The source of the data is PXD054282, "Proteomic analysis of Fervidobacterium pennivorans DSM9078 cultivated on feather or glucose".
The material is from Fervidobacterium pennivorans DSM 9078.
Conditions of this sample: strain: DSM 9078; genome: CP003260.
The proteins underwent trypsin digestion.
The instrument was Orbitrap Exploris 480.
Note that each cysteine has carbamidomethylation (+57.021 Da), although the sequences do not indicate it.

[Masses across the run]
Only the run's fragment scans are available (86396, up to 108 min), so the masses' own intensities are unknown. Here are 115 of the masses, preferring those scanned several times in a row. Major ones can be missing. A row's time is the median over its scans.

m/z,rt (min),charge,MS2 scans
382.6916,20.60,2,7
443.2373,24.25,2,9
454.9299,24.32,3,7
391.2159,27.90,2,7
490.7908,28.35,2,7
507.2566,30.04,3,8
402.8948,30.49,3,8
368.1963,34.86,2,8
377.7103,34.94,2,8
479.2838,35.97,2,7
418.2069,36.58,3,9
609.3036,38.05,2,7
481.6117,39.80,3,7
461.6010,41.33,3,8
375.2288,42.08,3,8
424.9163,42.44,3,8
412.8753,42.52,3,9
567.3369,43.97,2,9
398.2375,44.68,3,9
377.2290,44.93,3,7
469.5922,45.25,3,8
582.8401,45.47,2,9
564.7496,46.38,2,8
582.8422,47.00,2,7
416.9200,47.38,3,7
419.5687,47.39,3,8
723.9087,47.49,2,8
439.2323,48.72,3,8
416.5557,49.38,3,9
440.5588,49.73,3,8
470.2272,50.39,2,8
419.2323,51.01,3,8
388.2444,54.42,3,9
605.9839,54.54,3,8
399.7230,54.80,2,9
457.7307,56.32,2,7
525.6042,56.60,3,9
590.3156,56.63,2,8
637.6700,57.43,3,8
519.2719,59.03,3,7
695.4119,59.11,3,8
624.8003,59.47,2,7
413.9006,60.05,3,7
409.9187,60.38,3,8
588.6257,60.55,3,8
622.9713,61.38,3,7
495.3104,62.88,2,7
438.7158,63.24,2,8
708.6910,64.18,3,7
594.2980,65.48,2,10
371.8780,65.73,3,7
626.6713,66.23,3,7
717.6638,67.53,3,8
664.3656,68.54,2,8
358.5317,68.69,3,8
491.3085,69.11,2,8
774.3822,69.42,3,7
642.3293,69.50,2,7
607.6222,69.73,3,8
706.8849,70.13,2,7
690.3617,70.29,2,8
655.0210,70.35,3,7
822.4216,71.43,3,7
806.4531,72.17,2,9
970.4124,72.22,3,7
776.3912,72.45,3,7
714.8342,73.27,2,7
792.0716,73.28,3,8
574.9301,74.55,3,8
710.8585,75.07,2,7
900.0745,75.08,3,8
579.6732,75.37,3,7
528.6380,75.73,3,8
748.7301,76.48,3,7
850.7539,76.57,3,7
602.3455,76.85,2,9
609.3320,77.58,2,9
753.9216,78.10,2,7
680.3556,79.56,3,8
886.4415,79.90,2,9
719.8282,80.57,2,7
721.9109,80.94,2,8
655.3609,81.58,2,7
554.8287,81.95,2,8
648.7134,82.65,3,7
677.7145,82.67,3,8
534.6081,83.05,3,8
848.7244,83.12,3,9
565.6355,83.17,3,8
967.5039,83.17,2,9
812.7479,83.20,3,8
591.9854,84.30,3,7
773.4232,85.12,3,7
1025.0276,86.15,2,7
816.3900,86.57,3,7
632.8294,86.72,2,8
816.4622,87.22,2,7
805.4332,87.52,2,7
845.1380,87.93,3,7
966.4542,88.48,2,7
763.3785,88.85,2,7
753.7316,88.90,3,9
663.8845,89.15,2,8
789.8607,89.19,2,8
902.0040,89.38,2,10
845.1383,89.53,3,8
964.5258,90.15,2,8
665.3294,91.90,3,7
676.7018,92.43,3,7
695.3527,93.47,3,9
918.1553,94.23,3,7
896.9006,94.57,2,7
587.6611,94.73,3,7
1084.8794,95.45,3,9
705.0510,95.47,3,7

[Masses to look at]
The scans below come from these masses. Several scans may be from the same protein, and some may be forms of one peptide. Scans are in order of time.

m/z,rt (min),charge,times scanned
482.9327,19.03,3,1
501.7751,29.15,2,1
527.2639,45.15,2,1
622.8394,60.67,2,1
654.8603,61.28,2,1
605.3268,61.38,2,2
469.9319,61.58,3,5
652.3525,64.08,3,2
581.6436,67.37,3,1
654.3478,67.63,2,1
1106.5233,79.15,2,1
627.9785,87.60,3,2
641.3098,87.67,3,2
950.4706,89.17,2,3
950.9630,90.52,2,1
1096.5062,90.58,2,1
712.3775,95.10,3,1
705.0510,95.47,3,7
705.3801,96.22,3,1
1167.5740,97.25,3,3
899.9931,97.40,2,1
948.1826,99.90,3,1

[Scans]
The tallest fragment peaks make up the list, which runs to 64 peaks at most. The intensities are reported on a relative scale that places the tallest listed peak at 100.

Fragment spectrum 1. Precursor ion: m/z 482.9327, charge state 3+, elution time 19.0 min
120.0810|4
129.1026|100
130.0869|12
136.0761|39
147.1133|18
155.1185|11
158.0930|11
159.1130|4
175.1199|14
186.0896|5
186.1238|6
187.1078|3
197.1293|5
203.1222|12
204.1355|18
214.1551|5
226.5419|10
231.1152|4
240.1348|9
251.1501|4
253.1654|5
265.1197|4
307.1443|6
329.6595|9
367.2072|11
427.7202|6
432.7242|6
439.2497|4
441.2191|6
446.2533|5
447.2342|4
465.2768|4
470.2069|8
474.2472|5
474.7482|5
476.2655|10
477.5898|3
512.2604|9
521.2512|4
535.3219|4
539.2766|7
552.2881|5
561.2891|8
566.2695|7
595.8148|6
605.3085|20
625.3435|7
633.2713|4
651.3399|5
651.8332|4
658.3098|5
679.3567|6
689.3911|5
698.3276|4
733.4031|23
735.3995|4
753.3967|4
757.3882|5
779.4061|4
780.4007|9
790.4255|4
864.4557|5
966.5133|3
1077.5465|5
Plausible peptides:
- KQIADTTKDLQ[Deamidated]GK (98%)
Explained peaks:
ion	m/z
y1-H2O	129.1026
y1	147.1133
y2	204.1355
y1-NH3	130.0869
b2-NH3	240.1348
y5	561.2891
y10(2+)	539.2766
y2-H2O	186.1238
y11(2+)	595.8148
y12-NH3(2+)	651.3399
y6	689.3911
y10	1077.5465
b2-H2O(2+)	120.0810
y7	790.4255
y2-NH3	187.1078

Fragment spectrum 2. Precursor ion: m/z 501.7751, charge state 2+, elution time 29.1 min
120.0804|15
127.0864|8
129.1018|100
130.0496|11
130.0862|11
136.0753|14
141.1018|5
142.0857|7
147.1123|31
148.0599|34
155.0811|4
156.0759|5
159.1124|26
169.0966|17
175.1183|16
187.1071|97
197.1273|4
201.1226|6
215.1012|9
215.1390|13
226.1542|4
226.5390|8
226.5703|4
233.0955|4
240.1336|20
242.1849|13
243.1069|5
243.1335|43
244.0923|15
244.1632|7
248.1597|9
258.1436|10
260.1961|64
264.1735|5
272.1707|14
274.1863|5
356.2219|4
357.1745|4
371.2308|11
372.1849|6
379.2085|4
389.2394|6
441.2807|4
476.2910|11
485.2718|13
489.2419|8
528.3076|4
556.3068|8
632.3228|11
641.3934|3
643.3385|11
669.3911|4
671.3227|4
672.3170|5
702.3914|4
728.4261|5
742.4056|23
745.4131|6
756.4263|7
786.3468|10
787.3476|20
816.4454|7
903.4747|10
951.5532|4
Plausible peptides:
- VSALKQDIE (99%)
Explained peaks:
ion	m/z
b2	187.1071
y2-H2O	243.1335
y1	148.0599
a2	159.1124
b7	742.4056
b3-H2O	240.1336
b2-H2O	169.0966
int. LKQD	485.2718
b4	371.2308
y5	632.3228
y1-H2O	130.0496
y8	903.4747
b3	258.1436
y7	816.4454
int. KQD	372.1849
y6	745.4131
int. QDI	357.1745
int. ALKQ	441.2807

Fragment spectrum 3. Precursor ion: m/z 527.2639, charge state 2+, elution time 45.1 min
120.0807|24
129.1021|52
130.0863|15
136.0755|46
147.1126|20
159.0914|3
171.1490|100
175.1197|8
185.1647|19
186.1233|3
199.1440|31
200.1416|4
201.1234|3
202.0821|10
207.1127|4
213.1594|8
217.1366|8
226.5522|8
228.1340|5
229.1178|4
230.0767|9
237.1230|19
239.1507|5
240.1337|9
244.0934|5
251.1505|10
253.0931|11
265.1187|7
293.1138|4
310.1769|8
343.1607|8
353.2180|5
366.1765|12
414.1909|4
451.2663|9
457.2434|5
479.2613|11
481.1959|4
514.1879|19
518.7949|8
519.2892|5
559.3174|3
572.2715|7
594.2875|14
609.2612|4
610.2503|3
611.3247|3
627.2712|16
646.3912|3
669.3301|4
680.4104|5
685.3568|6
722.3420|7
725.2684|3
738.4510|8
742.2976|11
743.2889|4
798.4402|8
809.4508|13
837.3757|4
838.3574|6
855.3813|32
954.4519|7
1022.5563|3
Plausible peptides:
- VVLDLHDQD (99%)
Explained peaks:
ion	m/z
a2	171.1490
y7	855.3813
b2	199.1440
y4	514.1879
y5	627.2712
int. DLH	366.1765
y6	742.2976
int. LDLH	479.2613
y8	954.4519
y7-NH3	838.3574
y2-H2O	244.0934
y7-H2O	837.3757
y5-H2O	609.2612
y5-NH3	610.2503
y6-NH3	725.2684

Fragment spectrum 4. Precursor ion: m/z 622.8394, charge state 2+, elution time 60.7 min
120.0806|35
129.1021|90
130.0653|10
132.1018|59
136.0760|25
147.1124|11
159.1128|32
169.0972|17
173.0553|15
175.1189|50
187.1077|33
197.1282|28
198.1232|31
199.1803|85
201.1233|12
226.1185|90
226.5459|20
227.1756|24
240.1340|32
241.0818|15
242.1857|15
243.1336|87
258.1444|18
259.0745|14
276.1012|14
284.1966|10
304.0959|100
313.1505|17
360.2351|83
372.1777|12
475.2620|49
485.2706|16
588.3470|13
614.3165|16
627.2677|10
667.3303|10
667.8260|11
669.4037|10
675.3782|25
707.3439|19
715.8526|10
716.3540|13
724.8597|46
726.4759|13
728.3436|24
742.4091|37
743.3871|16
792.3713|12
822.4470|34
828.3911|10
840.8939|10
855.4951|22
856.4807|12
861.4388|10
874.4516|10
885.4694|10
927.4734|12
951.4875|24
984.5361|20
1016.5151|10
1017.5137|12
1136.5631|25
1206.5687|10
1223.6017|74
Against scan 2, this peptide measures about 242.13 Da heavier. The peaks in common include that scan's b2, b3 and b7. Moved by the same mass: that scan's y5 to 874.4516 (y7 here).
Plausible peptides:
- VSALKQDIEEL (99%)
Explained peaks:
ion	m/z
y2-H2O	243.1336
y1	132.1018
b7	742.4091
b2	187.1077
a2	159.1128
b3-H2O	240.1340
y6-H2O	728.3436
b8	855.4951
b9	984.5361
b3	258.1444
b2-H2O	169.0972
y8-H2O(2+)	485.2706
y3-H2O	372.1777
y7	874.4516

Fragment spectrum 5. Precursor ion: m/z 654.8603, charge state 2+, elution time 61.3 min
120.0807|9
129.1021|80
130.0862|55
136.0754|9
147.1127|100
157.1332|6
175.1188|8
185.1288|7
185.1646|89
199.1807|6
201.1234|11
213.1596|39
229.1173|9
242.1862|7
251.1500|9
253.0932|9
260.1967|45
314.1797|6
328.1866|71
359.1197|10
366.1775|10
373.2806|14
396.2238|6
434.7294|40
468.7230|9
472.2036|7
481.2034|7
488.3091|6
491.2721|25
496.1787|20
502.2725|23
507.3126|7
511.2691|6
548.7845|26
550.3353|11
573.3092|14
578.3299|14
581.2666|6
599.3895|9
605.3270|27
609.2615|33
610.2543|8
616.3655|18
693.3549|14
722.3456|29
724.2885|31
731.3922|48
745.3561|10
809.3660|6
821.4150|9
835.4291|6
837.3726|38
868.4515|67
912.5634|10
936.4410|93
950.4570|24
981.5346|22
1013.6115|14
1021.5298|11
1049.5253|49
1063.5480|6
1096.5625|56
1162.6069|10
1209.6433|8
Plausible peptides:
- VLDLHDQDIIK (99%)
Explained peaks:
ion	m/z
y1	147.1127
b8	936.4410
a2	185.1646
y1-H2O	129.1021
b3	328.1866
y7	868.4515
y9	1096.5625
y1-NH3	130.0862
b9	1049.5253
y6	731.3922
y2	260.1967
y7(2+)	434.7294
b2	213.1596
y10(2+)	605.3270
y9(2+)	548.7845
y8(2+)	491.2721
y8	981.5346
int. HDQD	496.1787
y5	616.3655
b5	578.3299
b6	693.3549
y3	373.2806
a5	550.3353
a9	1021.5298
int. LD-CO	201.1234
int. DQD	359.1197
int. DLH	366.1775
b10	1162.6069
int. LH	251.1500
b8(2+)	468.7230
b7	821.4150
int. LD	229.1173
int. HD	253.0932
y10	1209.6433
y2-H2O	242.1862
int. DQDI	472.2036
int. DLHD	481.2034
y4	488.3091

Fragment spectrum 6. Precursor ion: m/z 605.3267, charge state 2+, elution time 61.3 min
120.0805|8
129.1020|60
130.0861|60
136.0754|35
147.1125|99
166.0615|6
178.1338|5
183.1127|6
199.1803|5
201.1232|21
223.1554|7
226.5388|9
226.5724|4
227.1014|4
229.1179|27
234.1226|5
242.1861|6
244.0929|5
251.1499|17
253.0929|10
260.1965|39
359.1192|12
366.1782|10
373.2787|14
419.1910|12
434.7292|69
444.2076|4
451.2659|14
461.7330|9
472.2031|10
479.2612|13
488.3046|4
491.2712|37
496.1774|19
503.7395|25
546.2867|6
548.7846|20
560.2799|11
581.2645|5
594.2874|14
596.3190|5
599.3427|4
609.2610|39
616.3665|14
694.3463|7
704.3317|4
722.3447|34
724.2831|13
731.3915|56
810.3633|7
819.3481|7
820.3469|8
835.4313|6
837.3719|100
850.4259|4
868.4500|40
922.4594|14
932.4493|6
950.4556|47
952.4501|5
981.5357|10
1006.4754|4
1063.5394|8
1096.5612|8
Compared with scan 5, the neutral mass is about 99.07 Da lighter. The peaks in common include scan 5's y5, y6, y7, y7(2+), y8, y8(2+), y9 and y9(2+). Shifted by that mass: that scan's b3 to 229.1179 (b2 here), b5 to 479.2612 (b4 here), b6 to 594.2874 (b5 here), b7 to 722.3447 (b6 here), b8 to 837.3719 (b7 here).
Plausible peptides:
- LDLHDQDIIK (99%)
Explained peaks:
ion	m/z
b7	837.3719
y1	147.1125
y7(2+)	434.7292
y1-H2O	129.1020
y1-NH3	130.0861
y6	731.3915
b8	950.4556
y7	868.4500
y2	260.1965
y8(2+)	491.2712
b6	722.3447
b2	229.1179
a2	201.1232
y9(2+)	548.7846
int. HDQD	496.1774
int. LH	251.1499
b5	594.2874
y5	616.3665
y3	373.2787
a4	451.2659
a8	922.4594
b4	479.2612
int. DQD	359.1192
b7(2+)	419.1910
y8	981.5357
int. DLH	366.1782
int. HD	253.0929
int. DQDI	472.2031
y9	1096.5612
b9	1063.5394
b7-NH3	820.3469
int. LH-CO	223.1554
a6	694.3463
y2-H2O	242.1861
b8-H2O	932.4493
int. DQ	244.0929
prec-H2O(2+)	596.3190
y5-NH3	599.3427
y4	488.3046
b6-H2O	704.3317

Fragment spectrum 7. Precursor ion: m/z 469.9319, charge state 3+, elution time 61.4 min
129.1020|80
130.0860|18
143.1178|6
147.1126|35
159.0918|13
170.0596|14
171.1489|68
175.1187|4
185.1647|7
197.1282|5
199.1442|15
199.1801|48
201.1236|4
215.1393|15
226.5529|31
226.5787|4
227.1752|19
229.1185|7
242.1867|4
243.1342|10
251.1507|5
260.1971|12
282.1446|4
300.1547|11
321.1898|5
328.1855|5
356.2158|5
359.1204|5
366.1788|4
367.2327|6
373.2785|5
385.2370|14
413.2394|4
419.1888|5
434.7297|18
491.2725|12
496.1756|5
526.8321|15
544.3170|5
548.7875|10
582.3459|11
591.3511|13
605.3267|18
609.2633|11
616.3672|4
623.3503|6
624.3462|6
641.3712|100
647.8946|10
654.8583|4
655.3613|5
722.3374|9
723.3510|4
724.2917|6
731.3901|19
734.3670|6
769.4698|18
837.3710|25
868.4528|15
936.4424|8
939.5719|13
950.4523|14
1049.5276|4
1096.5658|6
Relative to scan 5, the neutral mass is about 99.07 Da heavier. The peaks in common include that scan's y5, y6, y7, y7(2+), y8(2+), y9, y9(2+) and y10(2+).
Plausible peptides:
- VVLDLHDQDIIK (99%)
Explained peaks:
ion	m/z
y1-H2O	129.1020
a2	171.1489
y1	147.1126
y6	731.3901
y1-NH3	130.0860
y7(2+)	434.7297
y10(2+)	605.3267
b2	199.1442
y7	868.4528
y8(2+)	491.2725
y2	260.1971
y9(2+)	548.7875
y9	1096.5658
int. HDQD	496.1756
y11(2+) iso1	655.3613
int. DQD	359.1204
int. VLD	328.1855
y3	373.2785
y11(2+)	654.8583
y5	616.3672
int. DLH	366.1788
y2-H2O	242.1867
Apparently also in the isolation window: LLEIGIKPAGLGAR (3+), giving y1 175.1187, b2 227.1752, b3 356.2158, y6 544.3170, y7 641.3712, y8 769.4698, y10 939.5719

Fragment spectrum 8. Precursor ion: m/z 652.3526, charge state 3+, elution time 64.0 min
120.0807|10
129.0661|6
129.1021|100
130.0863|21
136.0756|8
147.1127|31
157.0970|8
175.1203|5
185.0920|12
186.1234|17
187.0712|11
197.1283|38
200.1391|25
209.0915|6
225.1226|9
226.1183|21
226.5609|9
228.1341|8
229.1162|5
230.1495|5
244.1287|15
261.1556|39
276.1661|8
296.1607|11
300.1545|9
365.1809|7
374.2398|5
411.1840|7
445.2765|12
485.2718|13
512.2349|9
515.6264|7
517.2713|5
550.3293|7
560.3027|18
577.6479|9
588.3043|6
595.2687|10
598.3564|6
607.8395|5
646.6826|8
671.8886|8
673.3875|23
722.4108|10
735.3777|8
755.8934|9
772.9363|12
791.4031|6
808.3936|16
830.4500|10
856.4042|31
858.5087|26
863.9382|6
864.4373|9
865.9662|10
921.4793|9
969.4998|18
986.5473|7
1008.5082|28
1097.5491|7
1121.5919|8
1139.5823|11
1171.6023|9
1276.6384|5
Plausible peptides:
- [Gln->pyro-Glu]-QIADTTKDLQGKIDAINK (99%)
Explained peaks:
ion	m/z
y1-H2O	129.1021
y2	261.1556
a2	197.1283
b8	856.4042
y1	147.1127
y8	858.5087
y6	673.3875
y1-NH3	130.0863
y5	560.3027
int. GK	186.1234
y2-NH3	244.1287
y9-NH3(2+)	485.2718
y4	445.2765
y14(2+)	772.9363
b3	296.1607
int. AD	187.0712
y15(2+)	830.4500
y13(2+)	722.4108
y16(2+)	865.9662
b6-H2O	595.2687
b14(2+)	755.8934
b2	225.1226
int. IAD	300.1545
b5	512.2349
y16(3+)	577.6479
y12(2+)	671.8886
prec-NH3(3+)	646.6826
b10	1097.5491
y10(2+)	550.3293
b4	411.1840
b15(2+)	791.4031
int. TK	230.1495
int. DL	229.1162
y11(2+)	607.8395
y3	374.2398
Apparently also in the isolation window: NIAIEHHGFSIFAGVGER (3+), giving y1 175.1203, b2 228.1341, y5 517.2713, y7 735.3777, y11 1139.5823, y12 1276.6384

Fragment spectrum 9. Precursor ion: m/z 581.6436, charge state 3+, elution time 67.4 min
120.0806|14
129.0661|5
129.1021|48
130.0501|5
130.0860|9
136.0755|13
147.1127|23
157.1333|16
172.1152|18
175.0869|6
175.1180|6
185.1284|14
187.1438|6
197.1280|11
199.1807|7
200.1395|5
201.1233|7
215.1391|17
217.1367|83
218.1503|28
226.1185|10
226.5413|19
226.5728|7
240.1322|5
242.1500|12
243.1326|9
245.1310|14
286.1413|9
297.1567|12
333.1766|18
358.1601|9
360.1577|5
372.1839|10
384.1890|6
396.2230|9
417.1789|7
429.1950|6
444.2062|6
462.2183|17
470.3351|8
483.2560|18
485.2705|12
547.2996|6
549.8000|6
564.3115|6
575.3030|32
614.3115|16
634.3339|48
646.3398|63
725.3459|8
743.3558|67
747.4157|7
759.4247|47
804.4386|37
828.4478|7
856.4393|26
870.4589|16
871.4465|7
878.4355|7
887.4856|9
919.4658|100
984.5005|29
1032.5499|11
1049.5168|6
Plausible peptides:
- KQDIEELQIALEDAK (99%)
Explained peaks:
ion	m/z
b6	743.3558
y6	646.3398
y1-H2O	129.1021
y7	759.4247
y5	575.3030
b8	984.5005
y2	218.1503
b7	856.4393
y1	147.1127
y3	333.1766
y4	462.2183
int. IE-CO	215.1391
b5	614.3115
y8-NH3	870.4589
int. IA-CO	157.1333
int. IA	185.1284
b2-H2O(2+)	120.0806
int. LQ	242.1500
b4	485.2705
b3	372.1839
int. IE	243.1326
int. DIE	358.1601
y1-NH3	130.0860
y8	887.4856
b6-H2O	725.3459
y2-NH3	201.1233
a7	828.4478
y4-H2O	444.2062
int. ALED	429.1950
b2-NH3	240.1322
y2-H2O	200.1395

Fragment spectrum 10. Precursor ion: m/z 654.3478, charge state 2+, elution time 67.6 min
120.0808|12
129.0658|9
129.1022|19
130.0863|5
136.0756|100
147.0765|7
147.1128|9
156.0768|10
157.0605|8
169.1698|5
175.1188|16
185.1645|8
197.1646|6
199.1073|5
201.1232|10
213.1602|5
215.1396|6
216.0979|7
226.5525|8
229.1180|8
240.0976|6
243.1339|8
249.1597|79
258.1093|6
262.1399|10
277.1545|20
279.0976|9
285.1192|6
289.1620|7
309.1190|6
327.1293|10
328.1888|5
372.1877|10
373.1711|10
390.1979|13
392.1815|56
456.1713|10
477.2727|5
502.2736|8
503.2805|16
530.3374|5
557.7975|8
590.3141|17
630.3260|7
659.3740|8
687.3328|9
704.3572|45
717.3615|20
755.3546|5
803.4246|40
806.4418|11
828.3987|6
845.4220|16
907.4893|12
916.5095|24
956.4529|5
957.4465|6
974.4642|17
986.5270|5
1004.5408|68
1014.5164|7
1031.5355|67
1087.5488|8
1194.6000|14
Plausible peptides:
- LYDLVNSLQDK (50%)
- LYDLVNSIQDK (50%)
The sequence fits with Ile and with Leu.
Explained peaks for the first candidate:
ion	m/z
imm Y	136.0756
a2	249.1597
y9	1031.5355
b3	392.1815
y6	704.3572
y7	803.4246
y8	916.5095
b2	277.1545
y1-H2O	129.1022
y5	590.3141
y4	503.2805
y10	1194.6000
y3	390.1979
int. SL	201.1232
y3-H2O	372.1877
y2	262.1399
y3-NH3	373.1711
int. YD	279.0976
y1	147.1128
y6-NH3	687.3328
int. LV-CO	185.1645
int. DL	229.1180
y9-NH3	1014.5164
int. LV	213.1602
int. DLV	328.1888
y1-NH3	130.0863
Apparently also in the isolation window: ESQEIVSVIEQSQNVNR (3+), giving y1 175.1188, y2 289.1620, y4 502.2736, y6 717.3615, y7 845.4220, y8 974.4642, y9 1087.5488

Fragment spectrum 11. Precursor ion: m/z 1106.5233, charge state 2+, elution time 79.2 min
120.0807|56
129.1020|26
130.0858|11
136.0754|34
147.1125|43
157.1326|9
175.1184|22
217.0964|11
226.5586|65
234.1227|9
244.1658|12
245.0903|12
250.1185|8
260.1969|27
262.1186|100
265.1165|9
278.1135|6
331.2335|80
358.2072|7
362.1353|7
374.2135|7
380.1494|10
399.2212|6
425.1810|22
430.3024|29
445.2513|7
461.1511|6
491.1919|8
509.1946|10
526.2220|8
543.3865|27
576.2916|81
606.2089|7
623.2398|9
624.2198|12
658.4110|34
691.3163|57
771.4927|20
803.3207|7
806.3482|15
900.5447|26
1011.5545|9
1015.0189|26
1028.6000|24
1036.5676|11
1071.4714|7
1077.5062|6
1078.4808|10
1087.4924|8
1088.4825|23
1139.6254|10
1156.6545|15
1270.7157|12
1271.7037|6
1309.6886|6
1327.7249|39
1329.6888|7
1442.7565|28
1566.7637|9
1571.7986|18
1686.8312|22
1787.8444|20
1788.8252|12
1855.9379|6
Plausible peptides:
- FNYTDEDGNQQEIDLVALK (99%)
Explained peaks:
ion	m/z
b2	262.1186
y3	331.2335
imm F	120.0807
y1	147.1125
y12	1327.7249
imm Y	136.0754
y6	658.4110
y4	430.3024
y13	1442.7565
y5	543.3865
y2	260.1969
y1-H2O	129.1020
y8	900.5447
y9	1028.6000
y15	1686.8312
b3	425.1810
y16	1787.8444
y7	771.4927
y14	1571.7986
y10	1156.6545
b5-NH3	624.2198
b2-NH3	245.0903
y11	1270.7157
y1-NH3	130.0858
y10-NH3	1139.6254
b4-NH3	509.1946
b5-H2O	623.2398
int. YT	265.1165
a2	234.1227
b4	526.2220
int. NY-CO	250.1185
int. TDED	461.1511
int. DLVA	399.2212
int. NY	278.1135

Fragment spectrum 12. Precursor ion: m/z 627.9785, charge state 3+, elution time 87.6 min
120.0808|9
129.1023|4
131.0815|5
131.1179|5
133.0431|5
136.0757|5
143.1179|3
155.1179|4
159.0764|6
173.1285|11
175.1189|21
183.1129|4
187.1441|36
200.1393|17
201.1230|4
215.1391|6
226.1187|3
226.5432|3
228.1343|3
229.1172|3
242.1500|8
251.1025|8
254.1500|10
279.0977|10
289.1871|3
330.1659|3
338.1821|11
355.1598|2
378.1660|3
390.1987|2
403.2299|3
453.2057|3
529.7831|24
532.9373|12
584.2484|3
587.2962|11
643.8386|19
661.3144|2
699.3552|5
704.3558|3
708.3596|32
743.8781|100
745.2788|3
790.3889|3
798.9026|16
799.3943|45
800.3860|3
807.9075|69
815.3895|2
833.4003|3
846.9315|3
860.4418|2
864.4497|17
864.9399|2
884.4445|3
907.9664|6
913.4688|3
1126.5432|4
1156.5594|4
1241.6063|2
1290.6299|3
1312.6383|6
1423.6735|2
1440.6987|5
Plausible peptides:
- TLDYVFQT[Dehydrated]VESNINEK (35%)
Explained peaks:
ion	m/z
a2	187.1441
imm F	120.0808
b2	215.1391
imm Y	136.0757
y1-H2O	129.1023
y10-NH3	1126.5432
y7	833.4003
y11	1290.6299
b3	330.1659
y6	704.3558
y3	390.1987
y7-H2O	815.3895

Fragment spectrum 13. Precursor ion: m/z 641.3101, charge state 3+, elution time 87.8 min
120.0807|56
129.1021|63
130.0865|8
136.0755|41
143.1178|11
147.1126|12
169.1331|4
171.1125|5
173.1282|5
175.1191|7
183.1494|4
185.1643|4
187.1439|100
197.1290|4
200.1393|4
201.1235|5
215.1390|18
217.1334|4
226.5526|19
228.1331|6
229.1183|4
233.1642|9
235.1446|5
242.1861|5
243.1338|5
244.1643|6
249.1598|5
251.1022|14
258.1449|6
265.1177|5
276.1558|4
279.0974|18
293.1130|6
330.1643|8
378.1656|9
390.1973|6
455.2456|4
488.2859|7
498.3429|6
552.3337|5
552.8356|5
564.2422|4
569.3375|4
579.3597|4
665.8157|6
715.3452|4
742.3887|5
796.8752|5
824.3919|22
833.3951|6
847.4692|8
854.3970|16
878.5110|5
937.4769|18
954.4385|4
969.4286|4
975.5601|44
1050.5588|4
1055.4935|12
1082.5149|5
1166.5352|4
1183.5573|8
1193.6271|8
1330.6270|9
Plausible peptides:
- TLDYVFQTVESNINEK, carrying a sodium ion in place of a proton (+21.982 Da) at an undetermined site (90%)
Explained peaks:
ion	m/z
a2	187.1439
y1-H2O	129.1021
imm F	120.0807
imm Y	136.0755
int. DY	279.0974
b2	215.1390
y14(2+)	854.3970
int. VE[Cation:Na]	251.1022
y9	1055.4935
y1	147.1126
y11	1330.6270
int. DYV	378.1656
b3	330.1643
y10	1183.5573
y1-NH3	130.0865
int. NI	228.1331
y2-H2O	258.1449
y11(2+)	665.8157
y3	390.1973
int. TV	201.1235
y13(2+)	796.8752
int. TV-CO	173.1282
y12(2+)	715.3452
b2-H2O	197.1290
y8	954.4385
int. LD	229.1183
int. NI-CO	200.1393
y2	276.1558
y10-NH3	1166.5352

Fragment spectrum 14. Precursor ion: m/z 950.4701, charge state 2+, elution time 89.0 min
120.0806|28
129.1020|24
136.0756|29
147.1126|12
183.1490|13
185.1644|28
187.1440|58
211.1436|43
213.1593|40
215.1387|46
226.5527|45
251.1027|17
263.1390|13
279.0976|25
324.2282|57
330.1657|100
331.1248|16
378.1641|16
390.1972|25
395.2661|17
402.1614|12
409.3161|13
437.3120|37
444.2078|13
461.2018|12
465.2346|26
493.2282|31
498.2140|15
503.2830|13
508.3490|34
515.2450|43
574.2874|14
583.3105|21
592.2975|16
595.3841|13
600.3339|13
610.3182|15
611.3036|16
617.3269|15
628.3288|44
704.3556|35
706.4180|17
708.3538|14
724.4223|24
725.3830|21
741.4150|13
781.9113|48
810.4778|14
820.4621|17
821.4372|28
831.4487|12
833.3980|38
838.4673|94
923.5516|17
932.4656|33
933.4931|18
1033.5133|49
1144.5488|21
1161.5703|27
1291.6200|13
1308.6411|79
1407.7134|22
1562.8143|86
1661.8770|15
Relative to scan 13, the neutral mass is about 21.98 Da lighter. Shared peaks include that scan's b2, b3, y1 and y3. Moved by the same mass: scan 13's y8 to 932.4656, y9 to 1033.5133, y10 to 1161.5703, y11 to 1308.6411.
Plausible peptides:
- TLDYVFQTVESNINEK (99%)
Explained peaks:
ion	m/z
b3	330.1657
y11	1308.6411
a2	187.1440
y9	1033.5133
b2	215.1387
y7	833.3980
y6	704.3556
y8	932.4656
b4	493.2282
imm Y	136.0756
imm F	120.0806
y10	1161.5703
a4	465.2346
y3	390.1972
y1-H2O	129.1020
y12	1407.7134
y10-NH3	1144.5488
int. ESN	331.1248
int. DYV	378.1641
b5	592.2975
y5	617.3269
b5-H2O	574.2874
y4	503.2830
int. ESNI	444.2078
y11-NH3	1291.6200
y1	147.1126

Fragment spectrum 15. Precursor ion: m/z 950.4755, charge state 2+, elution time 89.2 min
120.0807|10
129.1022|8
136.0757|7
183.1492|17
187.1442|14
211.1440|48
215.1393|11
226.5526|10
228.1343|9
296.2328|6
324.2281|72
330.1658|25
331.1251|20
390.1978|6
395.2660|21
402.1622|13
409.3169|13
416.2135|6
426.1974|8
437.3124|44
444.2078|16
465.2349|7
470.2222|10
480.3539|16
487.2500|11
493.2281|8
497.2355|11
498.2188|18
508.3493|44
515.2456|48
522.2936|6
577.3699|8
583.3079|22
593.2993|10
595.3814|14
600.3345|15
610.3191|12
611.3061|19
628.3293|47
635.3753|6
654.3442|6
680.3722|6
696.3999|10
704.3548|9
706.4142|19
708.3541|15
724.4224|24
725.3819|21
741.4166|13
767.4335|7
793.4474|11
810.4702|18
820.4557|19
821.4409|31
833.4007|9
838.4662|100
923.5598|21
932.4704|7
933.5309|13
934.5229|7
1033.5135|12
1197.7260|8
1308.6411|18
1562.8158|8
The same precursor as scan 14 and at about the same time. Shared peaks include scan 14's b3, b4, y3, y6, y7, y8, y9 and y11.
Plausible peptides:
- TLDYVFQTVESNINEK (90%)
Explained peaks:
ion	m/z
b3	330.1658
y11	1308.6411
a2	187.1442
y9	1033.5135
b2	215.1393
imm F	120.0807
y7	833.4007
y6	704.3548
y1-H2O	129.1022
b4	493.2281
y8	932.4704
imm Y	136.0757
a4	465.2349
y3	390.1978

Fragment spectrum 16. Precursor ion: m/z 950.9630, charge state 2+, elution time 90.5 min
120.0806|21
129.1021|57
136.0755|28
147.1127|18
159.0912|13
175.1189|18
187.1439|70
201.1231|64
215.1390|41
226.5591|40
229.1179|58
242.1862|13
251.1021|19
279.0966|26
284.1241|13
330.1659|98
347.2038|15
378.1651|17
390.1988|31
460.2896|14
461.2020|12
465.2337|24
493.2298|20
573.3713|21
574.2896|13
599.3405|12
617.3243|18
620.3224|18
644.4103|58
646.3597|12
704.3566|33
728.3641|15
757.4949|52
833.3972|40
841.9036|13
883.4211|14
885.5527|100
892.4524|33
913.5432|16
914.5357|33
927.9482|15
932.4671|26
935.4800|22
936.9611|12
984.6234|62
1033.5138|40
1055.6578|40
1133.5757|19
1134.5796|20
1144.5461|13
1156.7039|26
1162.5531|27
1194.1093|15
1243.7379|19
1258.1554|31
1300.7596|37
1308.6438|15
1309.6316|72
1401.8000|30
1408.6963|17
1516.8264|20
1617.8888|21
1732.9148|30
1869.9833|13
Against scan 15, this peptide measures about 0.97 Da heavier. The peaks in common include that scan's b2, b3, b4, y3, y6, y7, y8 and y9. Moved by the same mass: scan 15's y11 to 1309.6316.
Plausible peptides:
- TLDYVFQ[Deamidated]TVESNINEK (99%)
Explained peaks:
ion	m/z
b3	330.1659
y11	1309.6316
a2	187.1439
y1-H2O	129.1021
b2	215.1390
y9	1033.5138
y7	833.3972
y6	704.3566
y3	390.1988
imm Y	136.0755
y10	1162.5531
y8	932.4671
a4	465.2337
imm F	120.0806
b4	493.2298
y1	147.1127
y5	617.3243
int. DYV	378.1651
y12	1408.6963
y10-H2O	1144.5461
b5-H2O	574.2896

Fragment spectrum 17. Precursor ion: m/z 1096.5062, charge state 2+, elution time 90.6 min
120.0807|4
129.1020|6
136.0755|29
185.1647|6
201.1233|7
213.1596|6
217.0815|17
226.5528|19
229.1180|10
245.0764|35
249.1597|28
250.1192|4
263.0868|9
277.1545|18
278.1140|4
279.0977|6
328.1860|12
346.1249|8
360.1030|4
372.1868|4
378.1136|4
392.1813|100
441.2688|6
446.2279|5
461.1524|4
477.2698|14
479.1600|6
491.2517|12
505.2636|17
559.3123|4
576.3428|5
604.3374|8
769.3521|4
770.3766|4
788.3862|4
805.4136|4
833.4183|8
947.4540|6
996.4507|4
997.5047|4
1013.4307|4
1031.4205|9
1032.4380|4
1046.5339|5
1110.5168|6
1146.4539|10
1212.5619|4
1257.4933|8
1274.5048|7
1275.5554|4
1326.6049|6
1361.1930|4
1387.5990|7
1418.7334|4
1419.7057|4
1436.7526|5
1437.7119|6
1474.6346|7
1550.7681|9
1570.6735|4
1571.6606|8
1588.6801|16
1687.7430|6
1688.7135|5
Plausible peptides:
- LYDLVNSLQDKFNYTDED (99%)
Explained peaks:
ion	m/z
b3	392.1813
y2-H2O	245.0764
imm Y	136.0755
a2	249.1597
b2	277.1545
b4	505.2636
int. TD	217.0815
y13	1588.6801
a4	477.2698
int. DLV	328.1860
int. YDLV	491.2517
y9	1146.4539
int. DL	229.1180
y2	263.0868
y8	1031.4205
b13	1550.7681
y10-NH3	1257.4933
y13-NH3	1571.6606
int. TDE	346.1249
b5	604.3374
y12	1474.6346
y10	1274.5048
int. SL	201.1233
y11	1387.5990
int. LV	213.1596
y14	1687.7430
y4	479.1600
int. LV-CO	185.1647
int. YD	279.0977
b12	1436.7526
b9	1046.5339
b7	805.4136
imm F	120.0807
y13-H2O	1570.6735
y8-H2O	1013.4307
b7-NH3	788.3862
int. NY-CO	250.1192
int. NY	278.1140
int. QDK	372.1868
y3-H2O	360.1030
y4-H2O	461.1524
b12-H2O	1418.7334
y3	378.1136
b12-NH3	1419.7057

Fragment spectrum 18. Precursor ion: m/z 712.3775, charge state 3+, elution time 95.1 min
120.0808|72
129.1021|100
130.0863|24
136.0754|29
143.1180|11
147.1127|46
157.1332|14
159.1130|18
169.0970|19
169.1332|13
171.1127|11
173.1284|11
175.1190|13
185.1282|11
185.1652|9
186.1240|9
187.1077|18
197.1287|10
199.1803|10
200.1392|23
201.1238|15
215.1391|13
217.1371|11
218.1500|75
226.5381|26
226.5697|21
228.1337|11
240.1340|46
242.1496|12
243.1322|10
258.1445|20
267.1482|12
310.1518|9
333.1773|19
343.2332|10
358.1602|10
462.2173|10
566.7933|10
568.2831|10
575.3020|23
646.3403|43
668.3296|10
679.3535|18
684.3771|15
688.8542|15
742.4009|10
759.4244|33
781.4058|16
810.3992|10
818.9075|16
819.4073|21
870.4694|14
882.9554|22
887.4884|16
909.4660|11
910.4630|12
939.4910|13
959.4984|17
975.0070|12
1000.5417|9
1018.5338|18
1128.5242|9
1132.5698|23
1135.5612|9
Compared with scan 9, the neutral mass is about 392.20 Da heavier. The peaks in common include that scan's y1, y2, y3, y4, y5, y6, y7 and y8. Moved by the same mass: that scan's b6 to 1135.5612 (b10 here).
Plausible peptides:
- VSALKQDIEELQIALEDAK with a sodium ion in place of a proton (+21.982 Da) (unlocalised) (90%)
Explained peaks:
ion	m/z
y1-H2O	129.1021
y2	218.1500
b3-H2O	240.1340
y1	147.1127
y6	646.3403
y7	759.4244
y1-NH3	130.0863
y2-H2O	200.1392
y5	575.3020
y15(2+)	882.9554
y14(2+) iso1	819.4073
b3	258.1445
y3	333.1773
b2-H2O	169.0970
b2	187.1077
a2	159.1130
y18(3+)	679.3535
y18(2+)	1018.5338
b17(2+)	959.4984
y8	887.4884
y14(2+)	818.9075
y2-NH3	201.1238
b12(2+)	688.8542
int. AL-CO	157.1332
y16(2+)	939.4910
int. IE-CO	215.1391
int. LQ	242.1496
y17(2+)	975.0070
int. AL	185.1282
y4	462.2173
int. DIE	358.1602
int. IE	243.1322
y14-NH3(2+)	810.3992
b10(2+)	568.2831
b7	742.4009
b10	1135.5612

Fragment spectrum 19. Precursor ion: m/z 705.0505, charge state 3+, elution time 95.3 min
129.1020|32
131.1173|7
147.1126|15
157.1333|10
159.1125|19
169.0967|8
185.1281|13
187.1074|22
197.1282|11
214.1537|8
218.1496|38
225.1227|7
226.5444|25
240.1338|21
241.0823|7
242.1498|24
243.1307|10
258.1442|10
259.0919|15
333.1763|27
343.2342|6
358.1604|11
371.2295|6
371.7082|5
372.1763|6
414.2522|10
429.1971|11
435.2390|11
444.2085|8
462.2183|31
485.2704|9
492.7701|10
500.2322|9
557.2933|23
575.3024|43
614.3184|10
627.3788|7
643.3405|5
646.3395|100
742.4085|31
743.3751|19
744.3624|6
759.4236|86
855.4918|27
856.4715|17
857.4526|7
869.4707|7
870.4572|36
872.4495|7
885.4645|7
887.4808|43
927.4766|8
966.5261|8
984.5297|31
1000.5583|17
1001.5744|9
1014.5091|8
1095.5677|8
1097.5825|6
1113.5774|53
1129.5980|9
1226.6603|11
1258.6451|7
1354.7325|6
Relative to scan 18, the neutral mass is about 21.98 Da lighter. Shared peaks include scan 18's y1, y2, y3, y4, y5, y6, y7 and y8. Moved by the same mass, divided by the ion's charge: scan 18's b10 to 1113.5774, b10(2+) to 557.2933.
Plausible peptides:
- VSALKQDIEELQIALEDAK (99%)
Explained peaks:
ion	m/z
y6	646.3395
y7	759.4236
b10	1113.5774
y8	887.4808
y5	575.3024
y2	218.1496
y8-NH3	870.4572
y1-H2O	129.1020
b7	742.4085
b9	984.5297
y4	462.2183
b8	855.4918
y3	333.1763
int. LQ	242.1498
b10(2+)	557.2933
b2	187.1074
b3-H2O	240.1338
a2	159.1125
y9	1000.5583
int. EE	259.0919
y1	147.1126
int. AL	185.1281
int. ALED	429.1971
y8-H2O(2+)	435.2390
b11	1226.6603
int. DIE	358.1604
b3	258.1442
int. AL-CO	157.1333
b9(2+)	492.7701
int. LKQD	485.2704
y10	1129.5980
int. EELQ	500.2322
b2-H2O	169.0967
b10-H2O	1095.5677
b9-H2O	966.5261
int. LQ-CO	214.1537
y4-H2O	444.2085
y8-H2O	869.4707
b6	627.3788
y11	1258.6451
int. EE-H2O	241.0823
a4	343.2342
b4	371.2295
int. IEE	372.1763
b7(2+)	371.7082

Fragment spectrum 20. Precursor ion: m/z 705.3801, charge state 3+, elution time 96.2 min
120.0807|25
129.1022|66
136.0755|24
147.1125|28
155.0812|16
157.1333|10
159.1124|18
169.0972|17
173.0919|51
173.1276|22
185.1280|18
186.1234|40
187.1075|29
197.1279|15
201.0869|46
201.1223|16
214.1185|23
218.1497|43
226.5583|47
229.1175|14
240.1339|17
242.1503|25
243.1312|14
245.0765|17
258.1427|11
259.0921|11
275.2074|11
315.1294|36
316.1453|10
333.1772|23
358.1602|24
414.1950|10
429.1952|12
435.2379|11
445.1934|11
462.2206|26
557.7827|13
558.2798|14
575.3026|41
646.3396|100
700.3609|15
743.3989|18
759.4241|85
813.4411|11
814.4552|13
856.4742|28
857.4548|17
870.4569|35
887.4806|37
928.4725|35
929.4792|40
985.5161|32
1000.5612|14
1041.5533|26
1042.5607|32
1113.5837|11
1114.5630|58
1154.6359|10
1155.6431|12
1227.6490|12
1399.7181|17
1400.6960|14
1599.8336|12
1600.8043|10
Compared with scan 19, the neutral mass is about 0.99 Da heavier. The peaks in common include scan 19's y2, y3, y4, y5, y6, y7, y8 and y9. Shifted by that mass, divided by the ion's charge: scan 19's b7 to 743.3989, b8 to 856.4742, b9 to 985.5161, b10 to 1114.5630, b10(2+) to 557.7827.
Plausible peptides:
- VSALKQ[Deamidated]DIEELQIALEDAK (95%)
Explained peaks:
ion	m/z
y6	646.3396
y7	759.4241
y1-H2O	129.1022
b10	1114.5630
y2	218.1497
y5	575.3026
y8	887.4806
y8-NH3	870.4569
b9	985.5161
b2	187.1075
y1	147.1125
b8	856.4742
y4	462.2206
int. LQ	242.1503
int. Q[Deamidated]DI	358.1602
y3	333.1772
a2	159.1124
b7	743.3989
int. AL	185.1280
b3-H2O	240.1339
b2-H2O	169.0972
int. Q[Deamidated]D	245.0765
y2-NH3	201.1223
int. DI	229.1175
y5-NH3	558.2798
int. IE	243.1312
y9	1000.5612
b10(2+)	557.7827
b11	1227.6490
int. ALED	429.1952
b3	258.1427
int. EE	259.0921
y8-H2O(2+)	435.2379
y4-NH3	445.1934
int. AL-CO	157.1333
y3-NH3	316.1453

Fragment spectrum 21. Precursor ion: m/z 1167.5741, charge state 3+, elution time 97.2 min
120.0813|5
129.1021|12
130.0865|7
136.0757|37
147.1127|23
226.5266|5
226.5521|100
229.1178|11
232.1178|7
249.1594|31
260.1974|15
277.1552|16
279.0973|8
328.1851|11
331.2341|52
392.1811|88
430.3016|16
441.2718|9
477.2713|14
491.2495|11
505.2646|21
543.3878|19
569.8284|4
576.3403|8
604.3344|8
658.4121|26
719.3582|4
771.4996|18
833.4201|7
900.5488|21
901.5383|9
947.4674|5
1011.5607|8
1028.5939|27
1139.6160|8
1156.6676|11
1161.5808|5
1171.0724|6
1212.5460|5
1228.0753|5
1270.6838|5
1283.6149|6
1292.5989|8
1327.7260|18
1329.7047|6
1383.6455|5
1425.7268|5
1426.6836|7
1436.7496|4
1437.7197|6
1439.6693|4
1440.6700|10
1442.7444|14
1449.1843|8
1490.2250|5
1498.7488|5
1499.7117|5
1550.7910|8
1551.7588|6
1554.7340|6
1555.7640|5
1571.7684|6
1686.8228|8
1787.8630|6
Against scan 11, the neutral mass is about 1288.67 Da heavier. The peaks in common include that scan's y8, y9, y10, y12, y13, y14, y15 and y16. Moved by the same mass: scan 11's b2 to 1550.7910 (b13 here).
Plausible peptides:
- LYDLVNSLQDKFNYTDEDGNQQEIDLVALK (99%)
Explained peaks:
ion	m/z
b3	392.1811
y3	331.2341
imm Y	136.0757
a2	249.1594
y9	1028.5939
y6	658.4121
y1	147.1127
y8	900.5488
b4	505.2646
y5	543.3878
y12	1327.7260
y7	771.4996
b2	277.1552
y4	430.3016
y2	260.1974
y13	1442.7444
a4	477.2713
y1-H2O	129.1021
int. YDLV	491.2495
int. DL	229.1178
int. DLV	328.1851
y10	1156.6676
y25-NH3(2+)	1440.6700
int. IDLV	441.2718
int. YD	279.0973
y25(2+)	1449.1843
y9-NH3	1011.5607
y10-NH3	1139.6160
y15	1686.8228
b13	1550.7910
a5	576.3403
b5	604.3344
y1-NH3	130.0865
y22-NH3(2+)	1283.6149
y14	1571.7684
y16	1787.8630
y26-NH3(2+)	1490.2250
b10	1161.5808
y11	1270.6838
imm F	120.0813
y26(2+)	1498.7488
y21(2+)	1228.0753
y13-NH3	1425.7268
y24-NH3(2+)	1383.6455
y10-H2O(2+)	569.8284
b12	1436.7496

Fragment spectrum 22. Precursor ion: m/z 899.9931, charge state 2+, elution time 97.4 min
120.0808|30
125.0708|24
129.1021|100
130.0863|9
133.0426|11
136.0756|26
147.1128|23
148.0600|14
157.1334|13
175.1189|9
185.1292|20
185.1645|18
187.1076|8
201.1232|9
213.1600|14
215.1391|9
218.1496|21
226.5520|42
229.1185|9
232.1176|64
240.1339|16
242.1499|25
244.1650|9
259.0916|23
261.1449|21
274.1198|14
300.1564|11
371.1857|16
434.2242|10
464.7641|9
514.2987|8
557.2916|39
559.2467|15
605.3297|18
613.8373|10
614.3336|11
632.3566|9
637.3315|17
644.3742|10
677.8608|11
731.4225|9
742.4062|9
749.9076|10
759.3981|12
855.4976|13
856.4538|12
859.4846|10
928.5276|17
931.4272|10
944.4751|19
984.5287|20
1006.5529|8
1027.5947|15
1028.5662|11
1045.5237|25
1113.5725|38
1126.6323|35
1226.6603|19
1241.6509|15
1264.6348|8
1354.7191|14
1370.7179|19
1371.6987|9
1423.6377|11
Relative to scan 19, the neutral mass is about 314.16 Da lighter. The peaks in common include that scan's b2, b7, b8, b9, b10, b10(2+) and b11. Shifted by that mass: scan 19's y4 to 148.0600 (y1 here), y5 to 261.1449 (y2 here), y11 to 944.4751 (y8 here).
Plausible peptides:
- VSALKQDIEELQIALE (99%)
Explained peaks:
ion	m/z
b10(2+)	557.2916
b10	1113.5725
y2	261.1449
b9	984.5287
b11	1226.6603
y8	944.4751
b11-NH3(2+)	605.3297
b3-H2O	240.1339
b12	1354.7191
y1	148.0600
b8	855.4976
b12(2+)	677.8608
b11(2+) iso1	614.3336
b11(2+)	613.8373
b7	742.4062
b2	187.1076

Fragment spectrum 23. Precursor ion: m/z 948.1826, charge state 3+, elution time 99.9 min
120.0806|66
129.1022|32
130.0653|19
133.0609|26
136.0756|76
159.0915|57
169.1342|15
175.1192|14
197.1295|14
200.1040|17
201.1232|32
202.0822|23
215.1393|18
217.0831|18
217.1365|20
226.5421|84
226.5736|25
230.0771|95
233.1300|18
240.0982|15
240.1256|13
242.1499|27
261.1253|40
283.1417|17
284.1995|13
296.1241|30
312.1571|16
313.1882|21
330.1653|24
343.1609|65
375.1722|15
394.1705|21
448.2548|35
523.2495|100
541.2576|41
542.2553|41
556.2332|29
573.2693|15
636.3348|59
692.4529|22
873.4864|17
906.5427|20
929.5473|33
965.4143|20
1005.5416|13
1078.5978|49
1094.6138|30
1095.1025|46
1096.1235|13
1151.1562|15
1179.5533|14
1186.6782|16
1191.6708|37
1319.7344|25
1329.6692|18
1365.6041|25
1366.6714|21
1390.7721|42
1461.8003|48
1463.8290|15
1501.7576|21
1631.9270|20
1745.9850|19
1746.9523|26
Plausible peptides:
- NDIQAISEILNGLAAQLGDVDYLLRK (99%)
Explained peaks:
ion	m/z
b2	230.0771
imm Y	136.0756
b3	343.1609
y9	1078.5978
y13	1461.8003
y12	1390.7721
b5	542.2553
y10	1191.6708
y1-H2O	129.1022
y20(2+)	1094.6138
int. GLA	242.1499
b17-H2O	1746.9523
y11	1319.7344
int. ISE	330.1653
a2	202.0822
y5	692.4529
int. IQA	313.1882
y7	906.5427
y15	1631.9270
y16	1745.9850
y16(2+)	873.4864
int. ISE-H2O	312.1571
y22(2+)	1186.6782
y21(2+)	1151.1562

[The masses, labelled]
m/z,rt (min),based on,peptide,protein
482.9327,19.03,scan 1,KQIADTTKDLQ[Deamidated]GK,S-layer protein (H9UEM9)
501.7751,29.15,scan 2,VSALKQDIE,S-layer protein (H9UEM9)
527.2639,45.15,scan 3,VVLDLHDQD,S-layer protein (H9UEM9)
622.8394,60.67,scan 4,VSALKQDIEEL,S-layer protein (H9UEM9)
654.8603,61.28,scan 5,VLDLHDQDIIK,S-layer protein (H9UEM9)
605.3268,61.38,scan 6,LDLHDQDIIK,S-layer protein (H9UEM9)
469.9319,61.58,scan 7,VVLDLHDQDIIK,S-layer protein (H9UEM9)
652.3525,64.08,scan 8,[Gln->pyro-Glu]-QIADTTKDLQGKIDAINK,S-layer protein (H9UEM9)
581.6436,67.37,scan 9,KQDIEELQIALEDAK,S-layer protein (H9UEM9)
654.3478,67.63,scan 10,LYDLVNSLQDK (I or L uncertain),S-layer protein (H9UEM9)
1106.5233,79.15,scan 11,FNYTDEDGNQQEIDLVALK,S-layer protein (H9UEM9)
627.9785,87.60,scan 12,TLDYVFQT[Dehydrated]VESNINEK (only a guess),"S-layer protein (H9UEM9), if the peptide is right"
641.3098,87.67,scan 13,TLDYVFQTVESNINEK with a sodium ion in place of a proton (+21.982 Da) (unlocalised),S-layer protein (H9UEM9)
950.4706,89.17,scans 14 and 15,TLDYVFQTVESNINEK,S-layer protein (H9UEM9)
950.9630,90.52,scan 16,TLDYVFQ[Deamidated]TVESNINEK,S-layer protein (H9UEM9)
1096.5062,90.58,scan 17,LYDLVNSLQDKFNYTDED,S-layer protein (H9UEM9)
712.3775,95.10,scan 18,VSALKQDIEELQIALEDAK with a sodium ion in place of a proton (+21.982 Da) (unlocalised),S-layer protein (H9UEM9)
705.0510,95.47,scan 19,VSALKQDIEELQIALEDAK,S-layer protein (H9UEM9)
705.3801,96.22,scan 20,VSALKQ[Deamidated]DIEELQIALEDAK,S-layer protein (H9UEM9)
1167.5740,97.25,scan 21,LYDLVNSLQDKFNYTDEDGNQQEIDLVALK,S-layer protein (H9UEM9)
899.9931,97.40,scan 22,VSALKQDIEELQIALE,S-layer protein (H9UEM9)
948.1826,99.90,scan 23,NDIQAISEILNGLAAQLGDVDYLLRK,S-layer protein (H9UEM9)

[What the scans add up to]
- Scans 1, 2, 3, 4, 5, 6, 7, 8, 9, 10, 11, 13, 14, 15, 16, 17, 18, 19, 20, 21, 22 and 23: 17 peptides of S-layer protein (Ferpe_1923, H9UEM9). These scans cover residues 69-189 of its 429 residues. Scan 12 may belong here too.